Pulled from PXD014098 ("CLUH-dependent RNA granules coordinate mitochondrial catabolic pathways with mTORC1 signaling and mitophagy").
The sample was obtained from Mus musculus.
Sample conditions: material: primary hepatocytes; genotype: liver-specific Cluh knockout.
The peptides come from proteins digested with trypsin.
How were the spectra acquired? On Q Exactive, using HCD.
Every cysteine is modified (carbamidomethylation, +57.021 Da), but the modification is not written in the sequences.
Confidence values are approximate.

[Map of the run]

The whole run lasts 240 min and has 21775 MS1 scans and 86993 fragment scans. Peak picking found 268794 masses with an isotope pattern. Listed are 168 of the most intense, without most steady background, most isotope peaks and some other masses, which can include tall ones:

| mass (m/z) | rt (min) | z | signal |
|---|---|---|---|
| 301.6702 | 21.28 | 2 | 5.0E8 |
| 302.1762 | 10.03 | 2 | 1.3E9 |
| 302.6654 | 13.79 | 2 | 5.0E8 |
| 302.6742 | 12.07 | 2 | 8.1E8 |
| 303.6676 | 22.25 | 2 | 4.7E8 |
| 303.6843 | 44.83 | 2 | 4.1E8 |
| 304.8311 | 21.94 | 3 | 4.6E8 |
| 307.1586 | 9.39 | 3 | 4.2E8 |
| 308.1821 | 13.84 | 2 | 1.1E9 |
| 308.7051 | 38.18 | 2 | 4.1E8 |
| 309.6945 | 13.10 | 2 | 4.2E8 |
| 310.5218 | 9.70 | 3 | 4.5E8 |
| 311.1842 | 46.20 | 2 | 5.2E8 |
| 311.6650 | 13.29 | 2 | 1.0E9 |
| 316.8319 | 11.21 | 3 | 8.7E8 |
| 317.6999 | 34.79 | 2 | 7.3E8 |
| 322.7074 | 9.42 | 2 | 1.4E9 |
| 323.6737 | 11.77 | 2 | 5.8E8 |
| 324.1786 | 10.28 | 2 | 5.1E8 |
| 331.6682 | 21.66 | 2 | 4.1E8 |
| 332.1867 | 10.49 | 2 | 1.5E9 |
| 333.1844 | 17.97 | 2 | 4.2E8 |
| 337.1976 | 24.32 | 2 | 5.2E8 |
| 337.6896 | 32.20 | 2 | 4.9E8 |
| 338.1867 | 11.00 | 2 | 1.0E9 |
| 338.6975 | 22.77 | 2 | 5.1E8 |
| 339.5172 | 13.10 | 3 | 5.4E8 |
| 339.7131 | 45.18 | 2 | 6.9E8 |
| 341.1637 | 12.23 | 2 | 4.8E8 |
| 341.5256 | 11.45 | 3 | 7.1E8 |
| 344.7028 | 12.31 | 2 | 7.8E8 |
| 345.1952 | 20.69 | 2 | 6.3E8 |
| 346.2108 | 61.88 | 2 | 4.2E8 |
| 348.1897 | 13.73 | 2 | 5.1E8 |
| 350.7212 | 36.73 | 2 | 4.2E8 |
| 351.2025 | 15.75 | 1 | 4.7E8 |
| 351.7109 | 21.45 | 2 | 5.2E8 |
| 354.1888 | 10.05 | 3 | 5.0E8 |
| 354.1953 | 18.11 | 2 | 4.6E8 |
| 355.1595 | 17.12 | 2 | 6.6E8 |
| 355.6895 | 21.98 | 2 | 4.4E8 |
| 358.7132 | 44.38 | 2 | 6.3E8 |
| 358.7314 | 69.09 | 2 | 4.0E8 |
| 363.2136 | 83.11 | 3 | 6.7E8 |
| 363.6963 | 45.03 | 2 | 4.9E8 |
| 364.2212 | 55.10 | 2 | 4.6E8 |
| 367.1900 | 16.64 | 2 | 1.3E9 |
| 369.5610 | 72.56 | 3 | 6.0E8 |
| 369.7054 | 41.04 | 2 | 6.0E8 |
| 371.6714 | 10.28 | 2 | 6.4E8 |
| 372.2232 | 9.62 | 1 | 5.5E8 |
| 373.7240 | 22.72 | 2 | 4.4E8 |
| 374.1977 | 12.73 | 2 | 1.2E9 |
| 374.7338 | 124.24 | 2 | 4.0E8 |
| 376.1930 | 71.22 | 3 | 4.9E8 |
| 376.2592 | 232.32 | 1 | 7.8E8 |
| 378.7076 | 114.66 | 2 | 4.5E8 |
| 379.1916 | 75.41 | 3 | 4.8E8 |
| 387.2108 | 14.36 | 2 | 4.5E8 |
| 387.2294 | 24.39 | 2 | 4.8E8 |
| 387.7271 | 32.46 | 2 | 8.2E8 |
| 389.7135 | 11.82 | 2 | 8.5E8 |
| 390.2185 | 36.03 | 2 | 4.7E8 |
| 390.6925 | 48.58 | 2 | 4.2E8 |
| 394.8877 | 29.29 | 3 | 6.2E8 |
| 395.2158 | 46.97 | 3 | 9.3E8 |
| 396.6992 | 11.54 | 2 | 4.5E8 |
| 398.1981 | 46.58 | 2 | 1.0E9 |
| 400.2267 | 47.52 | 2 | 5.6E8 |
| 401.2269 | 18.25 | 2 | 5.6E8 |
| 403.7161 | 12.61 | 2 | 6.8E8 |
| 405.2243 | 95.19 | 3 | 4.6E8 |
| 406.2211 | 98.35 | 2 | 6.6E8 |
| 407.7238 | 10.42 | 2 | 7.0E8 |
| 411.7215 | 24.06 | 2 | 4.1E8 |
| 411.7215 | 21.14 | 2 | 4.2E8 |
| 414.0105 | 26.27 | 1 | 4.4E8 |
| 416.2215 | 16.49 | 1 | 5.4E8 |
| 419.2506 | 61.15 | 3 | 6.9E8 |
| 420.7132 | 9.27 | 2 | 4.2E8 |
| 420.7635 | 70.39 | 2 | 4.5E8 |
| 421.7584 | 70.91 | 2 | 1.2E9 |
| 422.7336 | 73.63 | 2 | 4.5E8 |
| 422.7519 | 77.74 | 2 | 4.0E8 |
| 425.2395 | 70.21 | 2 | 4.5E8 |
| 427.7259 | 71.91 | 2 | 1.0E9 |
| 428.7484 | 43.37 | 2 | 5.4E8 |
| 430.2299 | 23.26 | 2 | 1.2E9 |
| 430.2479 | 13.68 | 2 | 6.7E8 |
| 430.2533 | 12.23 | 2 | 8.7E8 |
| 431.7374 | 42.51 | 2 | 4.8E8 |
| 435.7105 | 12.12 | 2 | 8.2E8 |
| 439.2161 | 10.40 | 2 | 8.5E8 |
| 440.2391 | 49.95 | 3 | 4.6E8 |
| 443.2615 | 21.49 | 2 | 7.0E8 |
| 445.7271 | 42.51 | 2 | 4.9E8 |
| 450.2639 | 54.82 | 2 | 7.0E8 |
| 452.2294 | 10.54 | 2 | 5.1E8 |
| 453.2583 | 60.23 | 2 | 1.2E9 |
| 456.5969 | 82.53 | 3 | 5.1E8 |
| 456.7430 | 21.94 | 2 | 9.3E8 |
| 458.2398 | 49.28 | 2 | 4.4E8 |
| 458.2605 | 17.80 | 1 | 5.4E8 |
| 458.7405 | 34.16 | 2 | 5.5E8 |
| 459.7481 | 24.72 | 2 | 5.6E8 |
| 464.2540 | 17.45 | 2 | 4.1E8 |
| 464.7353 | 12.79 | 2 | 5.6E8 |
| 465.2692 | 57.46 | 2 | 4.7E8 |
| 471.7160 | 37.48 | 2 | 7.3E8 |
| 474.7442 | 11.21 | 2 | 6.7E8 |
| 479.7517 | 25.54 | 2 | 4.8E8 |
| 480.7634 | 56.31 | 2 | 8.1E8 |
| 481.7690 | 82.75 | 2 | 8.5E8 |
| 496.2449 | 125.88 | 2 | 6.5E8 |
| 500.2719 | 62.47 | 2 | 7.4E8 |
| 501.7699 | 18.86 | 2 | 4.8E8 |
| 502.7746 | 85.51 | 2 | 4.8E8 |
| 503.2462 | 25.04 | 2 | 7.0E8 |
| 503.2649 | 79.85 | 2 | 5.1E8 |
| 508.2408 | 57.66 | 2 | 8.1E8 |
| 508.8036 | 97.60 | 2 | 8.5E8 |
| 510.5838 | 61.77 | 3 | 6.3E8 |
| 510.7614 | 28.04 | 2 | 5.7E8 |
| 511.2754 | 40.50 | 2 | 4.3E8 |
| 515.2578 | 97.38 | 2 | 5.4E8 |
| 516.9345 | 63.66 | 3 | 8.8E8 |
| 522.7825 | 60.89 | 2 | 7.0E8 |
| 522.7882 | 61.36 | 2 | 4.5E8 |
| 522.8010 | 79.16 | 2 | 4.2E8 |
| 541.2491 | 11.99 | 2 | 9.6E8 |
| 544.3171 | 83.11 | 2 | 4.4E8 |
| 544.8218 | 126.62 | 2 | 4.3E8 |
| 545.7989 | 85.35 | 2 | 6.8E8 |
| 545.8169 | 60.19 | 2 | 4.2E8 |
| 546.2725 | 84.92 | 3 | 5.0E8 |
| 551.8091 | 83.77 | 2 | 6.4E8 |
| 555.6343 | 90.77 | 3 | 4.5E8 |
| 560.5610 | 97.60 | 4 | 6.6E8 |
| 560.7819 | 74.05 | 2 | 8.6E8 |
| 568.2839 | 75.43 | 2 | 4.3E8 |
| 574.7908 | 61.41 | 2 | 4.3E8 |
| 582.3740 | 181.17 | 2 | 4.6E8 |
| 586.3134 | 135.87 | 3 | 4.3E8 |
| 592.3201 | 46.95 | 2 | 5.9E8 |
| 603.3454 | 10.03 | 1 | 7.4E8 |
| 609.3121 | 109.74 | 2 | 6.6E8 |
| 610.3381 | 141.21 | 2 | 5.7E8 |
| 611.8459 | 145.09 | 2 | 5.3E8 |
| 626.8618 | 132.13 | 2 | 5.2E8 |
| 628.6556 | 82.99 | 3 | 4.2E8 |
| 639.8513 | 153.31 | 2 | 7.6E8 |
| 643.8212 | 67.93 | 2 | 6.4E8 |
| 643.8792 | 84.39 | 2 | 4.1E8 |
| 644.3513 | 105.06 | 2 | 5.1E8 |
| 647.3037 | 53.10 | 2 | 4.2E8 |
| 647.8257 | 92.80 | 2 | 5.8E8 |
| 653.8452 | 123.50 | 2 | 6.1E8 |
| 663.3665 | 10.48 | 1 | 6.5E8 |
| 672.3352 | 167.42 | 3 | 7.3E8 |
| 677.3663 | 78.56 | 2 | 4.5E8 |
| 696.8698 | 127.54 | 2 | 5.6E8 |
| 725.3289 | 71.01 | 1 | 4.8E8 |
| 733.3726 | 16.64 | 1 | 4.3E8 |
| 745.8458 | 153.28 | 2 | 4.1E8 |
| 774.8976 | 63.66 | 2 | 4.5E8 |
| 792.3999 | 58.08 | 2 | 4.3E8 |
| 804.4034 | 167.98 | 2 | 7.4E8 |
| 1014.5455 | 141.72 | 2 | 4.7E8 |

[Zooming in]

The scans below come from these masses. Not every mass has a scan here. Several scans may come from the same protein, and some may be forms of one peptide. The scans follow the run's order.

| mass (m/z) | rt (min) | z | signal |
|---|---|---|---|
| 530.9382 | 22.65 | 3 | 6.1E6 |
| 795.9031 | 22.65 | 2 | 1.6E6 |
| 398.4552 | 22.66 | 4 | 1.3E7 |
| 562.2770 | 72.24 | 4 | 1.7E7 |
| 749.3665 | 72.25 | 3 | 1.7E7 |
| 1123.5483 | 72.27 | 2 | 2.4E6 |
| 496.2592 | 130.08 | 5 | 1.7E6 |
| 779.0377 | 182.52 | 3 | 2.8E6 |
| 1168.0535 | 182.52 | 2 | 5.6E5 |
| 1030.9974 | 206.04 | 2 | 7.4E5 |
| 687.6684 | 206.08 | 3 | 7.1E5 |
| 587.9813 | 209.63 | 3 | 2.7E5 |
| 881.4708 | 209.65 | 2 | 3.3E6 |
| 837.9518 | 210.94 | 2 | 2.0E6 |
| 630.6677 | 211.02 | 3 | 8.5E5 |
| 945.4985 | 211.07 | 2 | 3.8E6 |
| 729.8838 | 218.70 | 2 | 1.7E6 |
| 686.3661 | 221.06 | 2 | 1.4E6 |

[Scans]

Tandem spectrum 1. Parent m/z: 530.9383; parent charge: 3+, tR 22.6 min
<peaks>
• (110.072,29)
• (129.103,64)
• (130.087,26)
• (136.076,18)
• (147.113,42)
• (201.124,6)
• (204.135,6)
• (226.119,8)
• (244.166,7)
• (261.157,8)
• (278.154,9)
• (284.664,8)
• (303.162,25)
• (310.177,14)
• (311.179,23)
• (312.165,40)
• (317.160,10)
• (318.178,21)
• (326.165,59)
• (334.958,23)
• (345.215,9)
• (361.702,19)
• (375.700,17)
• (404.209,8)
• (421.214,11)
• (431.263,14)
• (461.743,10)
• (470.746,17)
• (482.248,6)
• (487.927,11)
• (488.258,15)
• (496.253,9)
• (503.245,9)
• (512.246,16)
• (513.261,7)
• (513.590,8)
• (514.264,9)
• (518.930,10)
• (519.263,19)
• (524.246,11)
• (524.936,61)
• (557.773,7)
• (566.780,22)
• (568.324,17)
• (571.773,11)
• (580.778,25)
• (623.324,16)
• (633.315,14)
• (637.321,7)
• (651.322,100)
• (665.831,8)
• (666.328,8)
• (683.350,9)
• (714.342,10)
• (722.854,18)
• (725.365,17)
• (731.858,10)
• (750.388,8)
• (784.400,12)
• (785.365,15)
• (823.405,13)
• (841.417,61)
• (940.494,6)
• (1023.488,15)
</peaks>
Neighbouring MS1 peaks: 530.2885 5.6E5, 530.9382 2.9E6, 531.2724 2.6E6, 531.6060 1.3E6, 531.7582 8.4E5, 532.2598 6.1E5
Peak labels: y1 +K 147.113 | y2 +N 261.157 | y3 +G 318.178 | y4 +L 431.263 | y5 +H 568.324 | y5^2+ 284.664 | y6 +D 683.350 | y7 +T 784.400 | y8 +G 841.417 | y8^2+ 421.214 | y9 +V 940.494 | y9^2+ 470.746 | y13^3+ 487.927 | b4 514.264 | b5 +H 651.322 | b5^2+ 326.165 | b6 +V 750.388 | b6^2+ 375.700 | b7^2+ +G 404.209 | b9 +TD 1023.488 | b9^2+ 512.246 | b10^2+ +H 580.778 | b11^2+ +L 637.321 | b12^2+ +G 665.831 | b13^2+ +N 722.854 | y1-H2O 129.103 | y1-NH3 130.087 | y6-NH3 666.328 | y8-H2O 823.405 | y9-H2O^2+ 461.743 | b4-H2O 496.253 | b5-H2O 633.315 | b5-H2O^2+ 317.160 | b9-H2O^2+ 503.245 | b10-H2O^2+ 571.773 | b13-NH3^2+ 714.342 | a2 201.124 | a5 623.324 | p-H2O^3+ 524.936 | imm. H 110.072 | y13^3+ 13C 488.258
Proposed peptides:
  EVREHVGTDHLGNK, 99%
From: NADH dehydrogenase [ubiquinone] 1 alpha subcomplex assembly factor 2 (Ndufaf2, Q59J78)

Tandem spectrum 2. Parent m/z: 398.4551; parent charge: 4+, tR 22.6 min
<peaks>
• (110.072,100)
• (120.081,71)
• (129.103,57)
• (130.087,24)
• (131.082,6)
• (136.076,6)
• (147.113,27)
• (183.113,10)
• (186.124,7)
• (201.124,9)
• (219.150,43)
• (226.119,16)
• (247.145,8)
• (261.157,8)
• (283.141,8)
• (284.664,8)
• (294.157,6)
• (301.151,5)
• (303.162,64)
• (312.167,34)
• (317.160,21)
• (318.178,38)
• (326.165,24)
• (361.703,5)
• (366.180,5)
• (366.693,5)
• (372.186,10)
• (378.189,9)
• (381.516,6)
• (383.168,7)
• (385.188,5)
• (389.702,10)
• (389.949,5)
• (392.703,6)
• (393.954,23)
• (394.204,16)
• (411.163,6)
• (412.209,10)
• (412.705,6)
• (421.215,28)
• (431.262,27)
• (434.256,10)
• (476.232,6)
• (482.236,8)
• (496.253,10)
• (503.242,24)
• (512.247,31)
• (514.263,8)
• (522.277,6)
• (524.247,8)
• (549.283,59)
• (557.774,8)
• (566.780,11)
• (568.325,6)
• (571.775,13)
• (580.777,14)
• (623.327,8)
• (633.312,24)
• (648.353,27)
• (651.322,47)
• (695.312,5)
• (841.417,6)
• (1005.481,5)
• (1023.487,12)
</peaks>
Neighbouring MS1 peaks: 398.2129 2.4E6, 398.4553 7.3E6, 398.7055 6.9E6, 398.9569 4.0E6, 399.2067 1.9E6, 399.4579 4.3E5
Same neutral mass as scan 1, in a different charge state and at about the same time. Recurring here: scan 1's y1, y2, y3, y4, y5, y5^2+, y8 and y8^2+.
Peak labels: y1 +K 147.113 | y2 +N 261.157 | y2^2+ 131.082 | y3 +G 318.178 | y4 +L 431.262 | y5 +H 568.325 | y5^2+ 284.664 | y7^2+ +TD 392.703 | y8 +G 841.417 | y8^2+ 421.215 | b4 514.263 | b5 +H 651.322 | b5^2+ 326.165 | b9 1023.487 | b9^2+ 512.247 | b10^2+ +H 580.777 | b13^3+ +LGN 482.236 | y1-H2O 129.103 | y1-NH3 130.087 | y3-NH3 301.151 | y8-H2O^2+ 412.209 | b4-H2O 496.253 | b5-H2O 633.312 | b5-H2O^2+ 317.160 | b6-H2O^2+ 366.693 | b9-H2O 1005.481 | b9-H2O^2+ 503.242 | b10-H2O^2+ 571.775 | a2 201.124 | a5 623.327 | p-H2O^4+ 393.954 | p-NH3^4+ 394.204 | int(HVG) 294.157 | int(EHV) 366.180 | int(GTDH) 411.163 | int(VREH) 522.277 | imm. H 110.072
Proposed peptides:
  EVREHVGTDHLGNK, 99%
From: NADH dehydrogenase [ubiquinone] 1 alpha subcomplex assembly factor 2 (Ndufaf2, Q59J78)

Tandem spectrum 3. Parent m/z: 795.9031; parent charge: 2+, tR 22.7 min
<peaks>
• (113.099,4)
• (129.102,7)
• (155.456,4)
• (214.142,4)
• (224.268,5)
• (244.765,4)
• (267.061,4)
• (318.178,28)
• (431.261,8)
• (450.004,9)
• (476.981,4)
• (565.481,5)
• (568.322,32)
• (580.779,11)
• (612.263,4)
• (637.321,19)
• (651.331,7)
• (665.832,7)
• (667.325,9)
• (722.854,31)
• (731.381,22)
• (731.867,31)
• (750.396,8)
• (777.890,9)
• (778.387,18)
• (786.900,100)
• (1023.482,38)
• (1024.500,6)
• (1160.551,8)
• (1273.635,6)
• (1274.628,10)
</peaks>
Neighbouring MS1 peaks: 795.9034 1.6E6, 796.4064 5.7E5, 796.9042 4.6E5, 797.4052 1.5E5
Same neutral mass as scan 2, at another charge and at about the same time. The peaks in common include that scan's b5, b9, b10^2+, y3, y4 and y5.
Peak labels: y3 +GNK 318.178 | y4 +L 431.261 | y5 +H 568.322 | y13^2+ 731.381 | b5 651.331 | b6 +V 750.396 | b9 +GTD 1023.482 | b10 +H 1160.551 | b10^2+ 580.779 | b11 +L 1273.635 | b11^2+ 637.321 | b12^2+ +G 665.832 | b13^2+ +N 722.854 | y1-H2O 129.102 | p-H2O^2+ 786.900 | b11 13C 1274.628
Proposed peptides:
  EVREHVGTDHLGNK, 99%
From: NADH dehydrogenase [ubiquinone] 1 alpha subcomplex assembly factor 2 (Ndufaf2, Q59J78)

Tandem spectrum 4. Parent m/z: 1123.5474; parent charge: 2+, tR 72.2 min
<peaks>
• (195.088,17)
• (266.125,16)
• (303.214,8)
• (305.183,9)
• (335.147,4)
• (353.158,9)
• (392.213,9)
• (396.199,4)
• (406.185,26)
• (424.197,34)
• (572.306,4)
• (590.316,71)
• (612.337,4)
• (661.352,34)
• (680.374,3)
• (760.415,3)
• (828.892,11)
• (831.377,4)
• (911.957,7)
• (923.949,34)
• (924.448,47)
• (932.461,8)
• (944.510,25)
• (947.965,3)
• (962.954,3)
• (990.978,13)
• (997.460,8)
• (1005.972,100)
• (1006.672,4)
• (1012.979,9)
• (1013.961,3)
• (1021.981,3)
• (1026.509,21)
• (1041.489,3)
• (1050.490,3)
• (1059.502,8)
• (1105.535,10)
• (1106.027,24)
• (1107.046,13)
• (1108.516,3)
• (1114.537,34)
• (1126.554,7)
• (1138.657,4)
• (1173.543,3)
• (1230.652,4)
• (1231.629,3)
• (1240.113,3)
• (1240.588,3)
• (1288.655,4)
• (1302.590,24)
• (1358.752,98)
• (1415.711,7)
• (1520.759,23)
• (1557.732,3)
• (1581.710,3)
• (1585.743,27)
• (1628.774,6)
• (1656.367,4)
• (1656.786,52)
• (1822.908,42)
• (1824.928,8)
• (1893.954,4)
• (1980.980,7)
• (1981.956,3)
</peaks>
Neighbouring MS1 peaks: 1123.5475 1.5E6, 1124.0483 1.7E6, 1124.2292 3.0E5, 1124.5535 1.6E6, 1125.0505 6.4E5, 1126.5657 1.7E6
Peak labels: y3 +TGK 305.183 | y4 +S 392.213 | y6 +PT 590.316 | y7 +A 661.352 | y8 +V 760.415 | y10 +PS 944.510 | y14 1415.711 | y17 +PYF 1822.908 | y17^2+ 911.957 | y18 +A 1893.954 | y19 +S 1980.980 | y19^2+ 990.978 | y20^2+ +A 1026.509 | b2 +GH 195.088 | b3 +A 266.125 | b4 +S 353.158 | b5 +A 424.197 | b8 +PYF 831.377 | b11 +GRE 1173.543 | b12 +E 1302.590 | b15 +PSV 1585.743 | b16 +A 1656.786 | b16^2+ 828.892 | b20^2+ 1021.981 | b21^2+ +G 1050.490 | y6-H2O 572.306 | b4-H2O 335.147 | b5-H2O 406.185 | b19-NH3^2+ 962.954 | b20-H2O^2+ 1012.979 | b21-H2O^2+ 1041.489 | a5 396.199 | p-H2O^2+ 1114.537
Proposed peptides:
  GHASAPYFGREEPSVAPTSTGK, 99%
From: NADH dehydrogenase [ubiquinone] 1 alpha subcomplex assembly factor 2 (Ndufaf2, Q59J78)

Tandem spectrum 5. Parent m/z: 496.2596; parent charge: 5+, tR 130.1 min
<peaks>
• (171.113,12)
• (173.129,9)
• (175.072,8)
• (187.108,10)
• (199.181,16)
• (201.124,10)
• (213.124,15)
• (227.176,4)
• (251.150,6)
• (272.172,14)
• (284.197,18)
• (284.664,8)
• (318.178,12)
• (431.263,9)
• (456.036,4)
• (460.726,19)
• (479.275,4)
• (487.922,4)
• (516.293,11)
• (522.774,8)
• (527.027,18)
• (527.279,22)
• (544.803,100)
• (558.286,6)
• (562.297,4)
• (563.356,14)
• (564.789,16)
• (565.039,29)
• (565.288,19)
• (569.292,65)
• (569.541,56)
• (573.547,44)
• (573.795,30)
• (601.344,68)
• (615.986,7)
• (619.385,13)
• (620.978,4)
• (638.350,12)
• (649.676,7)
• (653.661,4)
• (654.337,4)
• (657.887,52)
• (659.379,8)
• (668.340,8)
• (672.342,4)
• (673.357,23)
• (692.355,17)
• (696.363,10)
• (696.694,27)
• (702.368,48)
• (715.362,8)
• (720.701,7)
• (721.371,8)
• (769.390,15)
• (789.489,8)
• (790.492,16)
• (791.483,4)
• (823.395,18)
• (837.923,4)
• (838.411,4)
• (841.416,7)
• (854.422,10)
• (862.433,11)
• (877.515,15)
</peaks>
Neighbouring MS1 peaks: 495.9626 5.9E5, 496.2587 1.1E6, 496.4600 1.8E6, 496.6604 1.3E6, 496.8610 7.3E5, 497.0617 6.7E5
Relative to scan 1, this peptide measures about 886.47 Da heavier. The peaks in common include scan 1's y3, y4, y5^2+, y8 and y13^3+. Moved by the same mass, divided by the ion's charge: scan 1's b5^2+ to 769.390 (b13^2+ here).
Peak labels: y3 +GNK 318.178 | y4 +L 431.263 | y5^2+ +H 284.664 | y8 +GTD 841.416 | y13^3+ 487.922 | y17^3+ 649.676 | y18^3+ +A 673.357 | y19^3+ +S 702.368 | b2 +SV 187.108 | b13^2+ 769.390 | b15^3+ +VG 565.288 | b19^3+ 720.701 | y8-H2O 823.395 | b12-NH3^2+ 692.355
Proposed peptides:
  SVWSALSREVREHVGTDHLGNK, 99%
From: NADH dehydrogenase [ubiquinone] 1 alpha subcomplex assembly factor 2 (Ndufaf2, Q59J78)

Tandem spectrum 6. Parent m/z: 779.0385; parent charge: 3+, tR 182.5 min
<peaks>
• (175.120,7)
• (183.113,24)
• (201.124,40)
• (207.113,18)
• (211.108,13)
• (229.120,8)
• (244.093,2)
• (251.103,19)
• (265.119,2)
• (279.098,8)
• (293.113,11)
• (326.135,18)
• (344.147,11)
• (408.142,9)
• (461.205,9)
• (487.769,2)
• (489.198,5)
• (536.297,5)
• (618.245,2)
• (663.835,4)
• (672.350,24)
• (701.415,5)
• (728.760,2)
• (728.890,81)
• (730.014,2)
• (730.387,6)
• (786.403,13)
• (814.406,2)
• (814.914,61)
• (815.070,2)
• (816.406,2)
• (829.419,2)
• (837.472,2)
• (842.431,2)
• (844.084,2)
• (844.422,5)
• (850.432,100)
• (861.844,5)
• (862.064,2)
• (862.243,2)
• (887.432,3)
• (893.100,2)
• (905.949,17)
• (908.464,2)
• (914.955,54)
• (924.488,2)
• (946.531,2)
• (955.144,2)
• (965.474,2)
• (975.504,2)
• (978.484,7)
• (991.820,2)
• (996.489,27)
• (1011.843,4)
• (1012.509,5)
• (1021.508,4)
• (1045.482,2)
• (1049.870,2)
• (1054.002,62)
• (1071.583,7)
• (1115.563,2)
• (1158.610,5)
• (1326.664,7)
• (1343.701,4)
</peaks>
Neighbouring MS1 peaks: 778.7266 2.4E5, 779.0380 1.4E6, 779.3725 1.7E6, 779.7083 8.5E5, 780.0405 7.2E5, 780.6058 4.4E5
Peak labels: y1 +R 175.120 | y5 701.415 | y10 1343.701 | y10^2+ 672.350 | y11^2+ +I 728.890 | y12^2+ +D 786.403 | y13^2+ +G 814.914 | y14^2+ +A 850.432 | y15^2+ +E 914.955 | y16^2+ +Y 996.489 | y17^2+ +D 1054.002 | b2 +EV 229.120 | b3 +D 344.147 | y10-NH3 1326.664 | y10-NH3^2+ 663.835 | y15-H2O^2+ 905.949 | y17-NH3^2+ 1045.482 | b2-H2O 211.108 | b3-H2O 326.135 | b4-H2O 489.198 | b5-H2O 618.245 | a2 201.124 | int(AGD) 244.093 | int(DY-CO) 251.103 | int(YE-CO) 265.119 | int(DY) 279.098 | int(YE) 293.113 | int(DYE) 408.142
Proposed peptides:
  EVDYEAGDIPTEWEAWIRR, 99%
From: NADH dehydrogenase [ubiquinone] 1 alpha subcomplex assembly factor 2 (Ndufaf2, Q59J78)

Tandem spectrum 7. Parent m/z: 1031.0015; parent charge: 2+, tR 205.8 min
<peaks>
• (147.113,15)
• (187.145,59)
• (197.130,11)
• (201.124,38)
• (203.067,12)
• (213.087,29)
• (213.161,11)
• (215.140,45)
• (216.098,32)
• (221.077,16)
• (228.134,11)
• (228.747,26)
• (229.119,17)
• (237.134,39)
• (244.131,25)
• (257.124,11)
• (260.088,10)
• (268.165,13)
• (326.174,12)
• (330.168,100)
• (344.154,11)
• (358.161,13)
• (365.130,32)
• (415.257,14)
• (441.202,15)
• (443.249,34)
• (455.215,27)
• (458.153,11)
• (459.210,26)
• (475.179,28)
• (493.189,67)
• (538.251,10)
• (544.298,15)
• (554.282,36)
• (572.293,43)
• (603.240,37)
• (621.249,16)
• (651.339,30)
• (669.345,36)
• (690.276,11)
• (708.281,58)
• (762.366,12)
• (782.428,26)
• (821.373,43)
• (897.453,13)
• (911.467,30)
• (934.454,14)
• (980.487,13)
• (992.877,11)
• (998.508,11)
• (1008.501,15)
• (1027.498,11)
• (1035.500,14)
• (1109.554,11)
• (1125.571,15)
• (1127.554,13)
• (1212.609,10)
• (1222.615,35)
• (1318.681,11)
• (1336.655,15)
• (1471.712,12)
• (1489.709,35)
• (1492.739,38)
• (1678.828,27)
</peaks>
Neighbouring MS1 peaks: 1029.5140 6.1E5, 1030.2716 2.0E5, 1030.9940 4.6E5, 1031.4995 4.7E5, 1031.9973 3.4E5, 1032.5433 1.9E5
Peak labels: y2 +N[+0.9840]S 221.077 | y4 +SG 365.130 | y5 +Q 493.189 | y6 +Q 621.249 | y7 +S 708.281 | y8 +L 821.373 | y9 +L 934.454 | y10 +T 1035.500 | y14 1489.709 | b2 +TI 215.140 | b3 +D 330.168 | b4 +I 443.249 | b5 +E 572.293 | b6 +P 669.345 | b8 +DI 897.453 | b10 +ET 1127.554 | y2-H2O 203.067 | y3-H2O 260.088 | y5-H2O 475.179 | y6-H2O 603.240 | y7-H2O 690.276 | y14-H2O 1471.712 | b2-H2O 197.130 | b5-H2O 554.282 | b6-H2O 651.339 | b9-H2O 1008.501 | b10-H2O 1109.554 | b11-H2O 1222.615 | a2 187.145 | a4 415.257 | a5 544.298 | int(LS) 201.124 | int(PD) 213.087 | int(SQ) 216.098 | int(ID) 229.119 | int(QQ) 257.124 | int(PDI) 326.174 | int(DIE) 358.161 | int(DIEP) 455.215 | int(DIET) 459.210
Proposed peptides:
  TIDIEPDIETLLSQQSGN[+0.9840]S, 95%
From: Glutathione peroxidase 1 (Gpx1, P11352)

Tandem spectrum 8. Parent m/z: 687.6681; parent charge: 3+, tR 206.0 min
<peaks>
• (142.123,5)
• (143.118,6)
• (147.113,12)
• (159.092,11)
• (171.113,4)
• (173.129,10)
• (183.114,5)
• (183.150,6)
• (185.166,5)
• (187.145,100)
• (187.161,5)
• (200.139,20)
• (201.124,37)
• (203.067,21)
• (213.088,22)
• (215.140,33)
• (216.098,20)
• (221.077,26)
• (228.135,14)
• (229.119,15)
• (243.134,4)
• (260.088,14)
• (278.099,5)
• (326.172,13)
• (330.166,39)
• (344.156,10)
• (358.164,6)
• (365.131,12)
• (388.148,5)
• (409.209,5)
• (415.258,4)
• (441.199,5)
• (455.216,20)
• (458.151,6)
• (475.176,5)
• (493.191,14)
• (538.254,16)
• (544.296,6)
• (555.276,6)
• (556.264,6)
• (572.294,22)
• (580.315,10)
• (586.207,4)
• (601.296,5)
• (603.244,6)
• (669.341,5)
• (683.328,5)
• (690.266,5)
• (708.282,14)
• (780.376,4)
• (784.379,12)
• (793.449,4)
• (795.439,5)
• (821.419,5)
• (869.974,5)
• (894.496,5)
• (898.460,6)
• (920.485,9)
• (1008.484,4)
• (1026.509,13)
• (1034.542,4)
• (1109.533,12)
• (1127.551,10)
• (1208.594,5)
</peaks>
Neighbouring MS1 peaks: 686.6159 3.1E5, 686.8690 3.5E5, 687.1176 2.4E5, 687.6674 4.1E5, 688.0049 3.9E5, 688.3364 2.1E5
The same neutral mass as scan 7, in a different charge state and at about the same time. Recurring here: scan 7's b3, b5, b6, b10, y2, y4, y5 and y7.
Peak labels: y2 +N[+0.9840]S 221.077 | y3 +G 278.099 | y4 +S 365.131 | y5 +Q 493.191 | y7 +SQ 708.282 | b2 +TI 215.140 | b3 +D 330.166 | b5 +IE 572.294 | b6 +P 669.341 | b7 +D 784.379 | b9 +IE 1026.509 | b10 +T 1127.551 | y2-H2O 203.067 | y3-H2O 260.088 | y5-H2O 475.176 | y6-H2O 603.244 | y7-H2O 690.266 | b9-H2O 1008.484 | b10-H2O 1109.533 | a2 187.145 | a5 544.296 | int(LS-CO) 173.129 | int(LS-H2O) 183.114 | int(LS) 201.124 | int(PD) 213.088 | int(SQ) 216.098 | int(ID) 229.119 | int(IE) 243.134 | int(PDI) 326.172 | int(SQQ) 344.156 | int(DIE) 358.164 | int(QSGN[+0.9840]) 388.148 | int(TLLS) 415.258 | int(DIEP) 455.216 | int(PDIET) 556.264
Proposed peptides:
  TIDIEPDIETLLSQQSGN[+0.9840]S, 98%
From: Glutathione peroxidase 1 (Gpx1, P11352)

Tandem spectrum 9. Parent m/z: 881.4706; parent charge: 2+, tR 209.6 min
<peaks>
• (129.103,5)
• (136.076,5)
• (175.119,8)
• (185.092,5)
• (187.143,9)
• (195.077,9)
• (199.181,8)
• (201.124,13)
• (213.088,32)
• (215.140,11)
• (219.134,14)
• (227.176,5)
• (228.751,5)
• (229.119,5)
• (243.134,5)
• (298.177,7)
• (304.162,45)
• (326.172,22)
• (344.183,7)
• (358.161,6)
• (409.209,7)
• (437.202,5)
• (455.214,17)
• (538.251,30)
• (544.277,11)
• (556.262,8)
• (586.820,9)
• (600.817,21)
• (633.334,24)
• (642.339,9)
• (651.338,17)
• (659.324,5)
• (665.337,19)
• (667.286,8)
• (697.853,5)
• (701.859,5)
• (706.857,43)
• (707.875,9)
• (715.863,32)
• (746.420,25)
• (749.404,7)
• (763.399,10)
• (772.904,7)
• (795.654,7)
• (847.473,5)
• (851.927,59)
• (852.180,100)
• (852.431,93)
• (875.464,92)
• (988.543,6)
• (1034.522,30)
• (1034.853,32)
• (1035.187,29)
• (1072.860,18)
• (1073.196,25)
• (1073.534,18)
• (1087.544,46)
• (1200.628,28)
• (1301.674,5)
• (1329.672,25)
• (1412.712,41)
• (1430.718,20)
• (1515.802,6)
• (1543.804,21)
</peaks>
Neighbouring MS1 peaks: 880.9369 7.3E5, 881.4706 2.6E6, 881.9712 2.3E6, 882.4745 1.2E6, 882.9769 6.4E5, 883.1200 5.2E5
Peak labels: y2 +LS 219.134 | b5 633.334 | b6 +I 746.420 | b7 +E 875.464 | b9 +PD 1087.544 | b9^2+ 544.277 | b10 +I 1200.628 | b10^2+ 600.817 | b11 +E 1329.672 | b11^2+ 665.337 | b12 +T 1430.718 | b12^2+ 715.863 | b13 +L 1543.804 | y2-H2O 201.124 | b12-H2O 1412.712 | b12-H2O^2+ 706.857 | b13-H2O^2+ 763.399 | a7 847.473 | a11 1301.674 | a13 1515.802 | int(PDI) 326.172 | int(IET) 344.183 | int(DIE) 358.161 | int(DIEP) 455.214 | int(PDIET) 556.262
Proposed peptides:
  FRTIDIEPDIETLLS, 99%
From: Glutathione peroxidase 1 (Gpx1, P11352)

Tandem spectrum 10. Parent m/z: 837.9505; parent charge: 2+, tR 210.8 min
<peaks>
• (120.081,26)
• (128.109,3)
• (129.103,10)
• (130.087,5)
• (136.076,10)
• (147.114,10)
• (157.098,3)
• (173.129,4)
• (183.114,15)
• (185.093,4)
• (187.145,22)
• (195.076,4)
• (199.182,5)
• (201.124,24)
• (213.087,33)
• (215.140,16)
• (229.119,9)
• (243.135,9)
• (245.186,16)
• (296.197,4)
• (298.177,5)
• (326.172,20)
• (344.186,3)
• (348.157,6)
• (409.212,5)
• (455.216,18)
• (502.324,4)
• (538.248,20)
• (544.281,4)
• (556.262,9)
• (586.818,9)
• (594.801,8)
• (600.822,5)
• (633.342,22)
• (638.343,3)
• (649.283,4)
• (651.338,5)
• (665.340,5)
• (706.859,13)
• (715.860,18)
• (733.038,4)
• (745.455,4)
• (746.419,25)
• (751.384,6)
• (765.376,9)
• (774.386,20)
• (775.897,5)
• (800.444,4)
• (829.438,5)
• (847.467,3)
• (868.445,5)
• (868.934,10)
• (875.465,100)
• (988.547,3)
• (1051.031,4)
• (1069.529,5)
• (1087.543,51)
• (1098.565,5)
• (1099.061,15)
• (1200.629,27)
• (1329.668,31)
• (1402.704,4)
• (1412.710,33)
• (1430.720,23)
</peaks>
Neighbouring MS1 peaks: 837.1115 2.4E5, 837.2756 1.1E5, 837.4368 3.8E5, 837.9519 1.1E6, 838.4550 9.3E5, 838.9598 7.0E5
Compared with scan 9, this peptide measures about 87.04 Da lighter. Shared peaks include scan 9's b9, b9^2+, b10, b10^2+, b11, b11^2+, b12 and b12^2+.
Peak labels: y2 +LL 245.186 | y7 800.444 | b5 633.342 | b6 +I 746.419 | b7 +E 875.465 | b9 +PD 1087.543 | b9^2+ 544.281 | b10 +I 1200.629 | b10^2+ 600.822 | b11 +E 1329.668 | b11^2+ 665.340 | b12 +T 1430.720 | b12^2+ 715.860 | b9-H2O 1069.529 | b12-H2O 1412.710 | b12-H2O^2+ 706.859 | a7 847.467 | p-NH3^2+ 829.438 | int(PD-CO) 185.093 | int(TI-CO) 187.145 | int(ID-CO) 201.124 | int(PD) 213.087 | int(TI) 215.140 | int(ID) 229.119 | int(IE) 243.135 | int(PDI) 326.172 | int(DIEP) 455.216 | int(PDIET) 556.262 | imm. F 120.081
Proposed peptides:
  FRTIDIEPDIETLL, 99%
From: Glutathione peroxidase 1 (Gpx1, P11352)

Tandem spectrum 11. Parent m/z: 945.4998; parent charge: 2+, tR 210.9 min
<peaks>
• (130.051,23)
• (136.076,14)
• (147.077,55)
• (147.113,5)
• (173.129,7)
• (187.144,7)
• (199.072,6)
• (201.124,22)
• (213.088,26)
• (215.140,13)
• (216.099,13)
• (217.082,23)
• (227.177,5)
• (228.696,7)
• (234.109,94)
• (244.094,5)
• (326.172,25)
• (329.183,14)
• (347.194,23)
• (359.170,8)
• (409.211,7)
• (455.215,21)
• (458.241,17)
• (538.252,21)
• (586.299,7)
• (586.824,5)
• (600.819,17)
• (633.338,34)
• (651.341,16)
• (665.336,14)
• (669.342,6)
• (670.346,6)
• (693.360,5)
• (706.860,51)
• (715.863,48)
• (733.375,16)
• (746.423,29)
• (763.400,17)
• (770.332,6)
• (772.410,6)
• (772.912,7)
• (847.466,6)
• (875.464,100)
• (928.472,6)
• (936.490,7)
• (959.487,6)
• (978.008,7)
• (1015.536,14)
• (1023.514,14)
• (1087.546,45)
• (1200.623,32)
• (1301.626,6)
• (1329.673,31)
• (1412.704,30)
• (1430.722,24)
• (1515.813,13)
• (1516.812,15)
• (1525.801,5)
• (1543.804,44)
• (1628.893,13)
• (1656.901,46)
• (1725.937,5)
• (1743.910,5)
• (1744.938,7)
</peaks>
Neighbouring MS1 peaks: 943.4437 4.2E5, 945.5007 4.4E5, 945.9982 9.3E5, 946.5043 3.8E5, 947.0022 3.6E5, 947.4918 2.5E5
Compared with scan 9, this peptide measures about 128.06 Da heavier. Shared peaks include that scan's b9, b10, b10^2+, b11, b11^2+, b12, b12^2+ and b13. Moved by the same mass: that scan's y2 to 347.194 (y3 here).
Peak labels: y1 +Q 147.077 | y2 +S 234.109 | y3 +L 347.194 | y9 1015.536 | b5 633.338 | b6 +I 746.423 | b7 +E 875.464 | b9 +PD 1087.546 | b10 +I 1200.623 | b10^2+ 600.819 | b11 +E 1329.673 | b11^2+ 665.336 | b12 +T 1430.722 | b12^2+ 715.863 | b13 +L 1543.804 | b13^2+ 772.410 | b14 +L 1656.901 | b15 +S 1743.910 | y1-NH3 130.051 | y2-H2O 216.099 | y2-NH3 217.082 | y3-H2O 329.183 | b12-H2O 1412.704 | b12-H2O^2+ 706.860 | b13-H2O 1525.801 | b13-H2O^2+ 763.400 | a7 847.466 | a13 1515.813 | a14 1628.893 | p-H2O^2+ 936.490 | int(LS-CO) 173.129 | int(TI-CO) 187.144 | int(LS) 201.124 | int(PD) 213.088 | int(TI) 215.140 | int(LL) 227.177 | int(PDI) 326.172 | int(DIEP) 455.215 | b13^2+ 13C 772.912 | a13 13C 1516.812
Proposed peptides:
  FRTIDIEPDIETLLSQ, 99%
From: Glutathione peroxidase 1 (Gpx1, P11352)

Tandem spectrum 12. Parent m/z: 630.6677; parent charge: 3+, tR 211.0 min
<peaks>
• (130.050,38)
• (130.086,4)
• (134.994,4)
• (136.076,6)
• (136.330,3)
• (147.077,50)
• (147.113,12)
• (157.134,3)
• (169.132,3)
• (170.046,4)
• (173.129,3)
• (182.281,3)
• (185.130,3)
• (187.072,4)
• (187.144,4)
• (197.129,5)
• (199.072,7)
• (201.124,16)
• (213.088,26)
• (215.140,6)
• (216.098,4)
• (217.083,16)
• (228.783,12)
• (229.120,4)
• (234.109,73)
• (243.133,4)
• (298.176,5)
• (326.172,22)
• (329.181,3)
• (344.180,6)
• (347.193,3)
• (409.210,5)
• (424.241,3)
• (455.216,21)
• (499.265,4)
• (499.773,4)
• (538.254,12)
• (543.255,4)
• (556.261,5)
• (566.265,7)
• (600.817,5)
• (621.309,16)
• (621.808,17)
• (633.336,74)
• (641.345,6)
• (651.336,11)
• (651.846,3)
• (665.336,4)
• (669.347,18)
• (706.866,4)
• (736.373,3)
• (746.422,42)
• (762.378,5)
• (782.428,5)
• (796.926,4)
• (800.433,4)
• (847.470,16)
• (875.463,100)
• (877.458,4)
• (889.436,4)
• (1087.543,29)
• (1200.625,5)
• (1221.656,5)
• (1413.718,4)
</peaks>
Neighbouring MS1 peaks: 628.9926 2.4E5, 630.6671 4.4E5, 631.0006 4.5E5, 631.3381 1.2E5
The same neutral mass as scan 11, in a different charge state and at about the same time. Shared peaks include that scan's b7, b9, b10, b10^2+, b11^2+, y1, y2 and y3.
Peak labels: y1 +Q 147.077 | y2 +S 234.109 | y3 +L 347.193 | b5 633.336 | b6 +I 746.422 | b7 +E 875.463 | b9 +PD 1087.543 | b10 +I 1200.625 | b10^2+ 600.817 | b11^2+ +E 665.336 | y1-NH3 130.050 | y2-H2O 216.098 | y2-NH3 217.083 | y3-H2O 329.181 | a7 847.470 | int(LS-CO) 173.129 | int(TI-CO) 187.144 | int(TI-H2O) 197.129 | int(LS) 201.124 | int(PD) 213.088 | int(TI) 215.140 | int(ID) 229.120 | int(IE) 243.133 | int(PDI) 326.172 | int(IET) 344.180 | int(DIEP) 455.216 | int(PDIET) 556.261 | int(PDIETL) 669.347
Proposed peptides:
  FRTIDIEPDIETLLSQ, 99%
From: Glutathione peroxidase 1 (Gpx1, P11352)

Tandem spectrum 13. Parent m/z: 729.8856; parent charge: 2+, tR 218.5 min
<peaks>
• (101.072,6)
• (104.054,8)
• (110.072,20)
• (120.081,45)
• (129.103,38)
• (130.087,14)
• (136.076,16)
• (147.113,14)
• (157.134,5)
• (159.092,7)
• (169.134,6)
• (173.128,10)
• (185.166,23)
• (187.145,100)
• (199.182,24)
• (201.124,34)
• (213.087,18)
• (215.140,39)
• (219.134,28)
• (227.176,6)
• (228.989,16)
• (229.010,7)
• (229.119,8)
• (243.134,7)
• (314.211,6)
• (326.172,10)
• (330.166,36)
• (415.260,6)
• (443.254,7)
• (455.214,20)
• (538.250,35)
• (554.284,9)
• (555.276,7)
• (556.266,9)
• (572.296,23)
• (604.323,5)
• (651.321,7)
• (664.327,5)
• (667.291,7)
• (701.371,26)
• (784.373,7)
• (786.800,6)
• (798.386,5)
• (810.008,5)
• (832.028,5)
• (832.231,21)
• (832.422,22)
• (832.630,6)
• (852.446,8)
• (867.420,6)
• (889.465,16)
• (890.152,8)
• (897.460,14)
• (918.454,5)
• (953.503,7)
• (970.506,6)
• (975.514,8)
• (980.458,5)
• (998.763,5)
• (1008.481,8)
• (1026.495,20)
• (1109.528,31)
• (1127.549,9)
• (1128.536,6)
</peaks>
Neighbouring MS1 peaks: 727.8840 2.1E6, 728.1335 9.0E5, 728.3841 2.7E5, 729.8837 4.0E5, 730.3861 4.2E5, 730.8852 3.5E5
Relative to scan 9, the neutral mass is about 303.17 Da lighter. Shared peaks include scan 9's y2. Moved by the same mass: scan 9's b5 to 330.166 (b3 here), b6 to 443.254 (b4 here), b7 to 572.296 (b5 here), b9 to 784.373 (b7 here), b10 to 897.460 (b8 here).
Peak labels: y2 +LS 219.134 | b2 +TI 215.140 | b3 +D 330.166 | b4 +I 443.254 | b5 +E 572.296 | b7 +PD 784.373 | b8 +I 897.460 | b9 +E 1026.495 | b10 +T 1127.549 | y2-H2O 201.124 | y3-H2O 314.211 | y4-H2O 415.260 | b5-H2O 554.284 | b9-H2O 1008.481 | b10-H2O 1109.528 | a2 187.145 | int(PDI) 326.172 | int(DIEP) 455.214 | int(PDIET) 556.266
Proposed peptides:
  TIDIEPDIETLLS, 99%
From: Glutathione peroxidase 1 (Gpx1, P11352)

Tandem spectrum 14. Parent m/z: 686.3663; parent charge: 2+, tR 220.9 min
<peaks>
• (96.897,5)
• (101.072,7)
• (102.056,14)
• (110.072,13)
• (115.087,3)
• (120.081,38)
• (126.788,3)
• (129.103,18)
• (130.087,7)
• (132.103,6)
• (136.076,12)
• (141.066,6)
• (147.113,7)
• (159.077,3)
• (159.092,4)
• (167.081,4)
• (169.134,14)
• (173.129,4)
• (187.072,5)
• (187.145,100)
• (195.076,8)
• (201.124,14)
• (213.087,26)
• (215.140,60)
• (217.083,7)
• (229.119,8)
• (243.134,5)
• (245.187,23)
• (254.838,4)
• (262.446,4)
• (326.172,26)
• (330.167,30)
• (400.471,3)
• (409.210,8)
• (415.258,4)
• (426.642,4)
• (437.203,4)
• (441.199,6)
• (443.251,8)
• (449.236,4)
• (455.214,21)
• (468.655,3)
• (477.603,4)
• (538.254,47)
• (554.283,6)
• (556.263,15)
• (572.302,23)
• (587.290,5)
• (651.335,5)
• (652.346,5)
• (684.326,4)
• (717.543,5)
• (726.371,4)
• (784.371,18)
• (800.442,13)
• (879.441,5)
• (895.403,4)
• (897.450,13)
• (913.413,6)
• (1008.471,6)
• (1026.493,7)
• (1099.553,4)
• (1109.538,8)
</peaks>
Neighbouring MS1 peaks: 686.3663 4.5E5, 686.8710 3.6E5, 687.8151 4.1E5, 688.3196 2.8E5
Against scan 13, this peptide measures about 87.04 Da lighter. The peaks in common include scan 13's b2, b3, b4, b7, b8 and b9.
Peak labels: y1 +L 132.103 | y2 +L 245.187 | y7 800.442 | b2 +TI 215.140 | b3 +D 330.167 | b4 +I 443.251 | b7 +EPD 784.371 | b8 +I 897.450 | b9 +E 1026.493 | b5-H2O 554.283 | b6-H2O 651.335 | b8-H2O 879.441 | b10-H2O 1109.538 | a2 187.145 | a4 415.258 | int(ID-CO) 201.124 | int(PD) 213.087 | int(ID) 229.119 | int(IE) 243.134 | int(PDI) 326.172 | int(DIEP) 455.214 | int(PDIET) 556.263 | imm. E 102.056
Proposed peptides:
  TIDIEPDIETLL, 99%
From: Glutathione peroxidase 1 (Gpx1, P11352)

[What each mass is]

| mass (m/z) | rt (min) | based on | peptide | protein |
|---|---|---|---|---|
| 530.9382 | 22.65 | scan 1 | EVREHVGTDHLGNK | Ndufaf2 |
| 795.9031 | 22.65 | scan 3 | EVREHVGTDHLGNK | Ndufaf2 |
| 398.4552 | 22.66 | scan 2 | EVREHVGTDHLGNK | Ndufaf2 |
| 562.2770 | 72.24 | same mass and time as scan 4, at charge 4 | GHASAPYFGREEPSVAPTSTGK | Ndufaf2 |
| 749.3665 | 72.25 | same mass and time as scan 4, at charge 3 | GHASAPYFGREEPSVAPTSTGK | Ndufaf2 |
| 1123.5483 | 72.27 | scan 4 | GHASAPYFGREEPSVAPTSTGK | Ndufaf2 |
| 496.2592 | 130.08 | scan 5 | SVWSALSREVREHVGTDHLGNK | Ndufaf2 |
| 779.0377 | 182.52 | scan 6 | EVDYEAGDIPTEWEAWIRR | Ndufaf2 |
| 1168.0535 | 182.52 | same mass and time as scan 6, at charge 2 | EVDYEAGDIPTEWEAWIRR | Ndufaf2 |
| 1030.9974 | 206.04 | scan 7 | TIDIEPDIETLLSQQSGN[+0.9840]S | Gpx1 |
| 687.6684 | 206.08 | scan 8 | TIDIEPDIETLLSQQSGN[+0.9840]S | Gpx1 |
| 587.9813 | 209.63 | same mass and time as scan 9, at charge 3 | FRTIDIEPDIETLLS | Gpx1 |
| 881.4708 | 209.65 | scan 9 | FRTIDIEPDIETLLS | Gpx1 |
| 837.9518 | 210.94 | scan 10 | FRTIDIEPDIETLL | Gpx1 |
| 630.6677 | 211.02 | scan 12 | FRTIDIEPDIETLLSQ | Gpx1 |
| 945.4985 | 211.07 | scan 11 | FRTIDIEPDIETLLSQ | Gpx1 |
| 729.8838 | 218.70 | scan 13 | TIDIEPDIETLLS | Gpx1 |
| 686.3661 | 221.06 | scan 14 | TIDIEPDIETLL | Gpx1 |

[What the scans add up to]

- Scans 1, 2, 3, 4, 5 and 6: 4 peptides of NADH dehydrogenase [ubiquinone] 1 alpha subcomplex assembly factor 2 (Ndufaf2, Q59J78). These scans cover residues 10-31, 59-77 and 130-151 of its 168 residues.
- Scans 7, 8, 9, 10, 11, 12, 13 and 14: 6 peptides of Glutathione peroxidase 1 (Gpx1, P11352). These scans cover residues 181-201 of its 201 residues.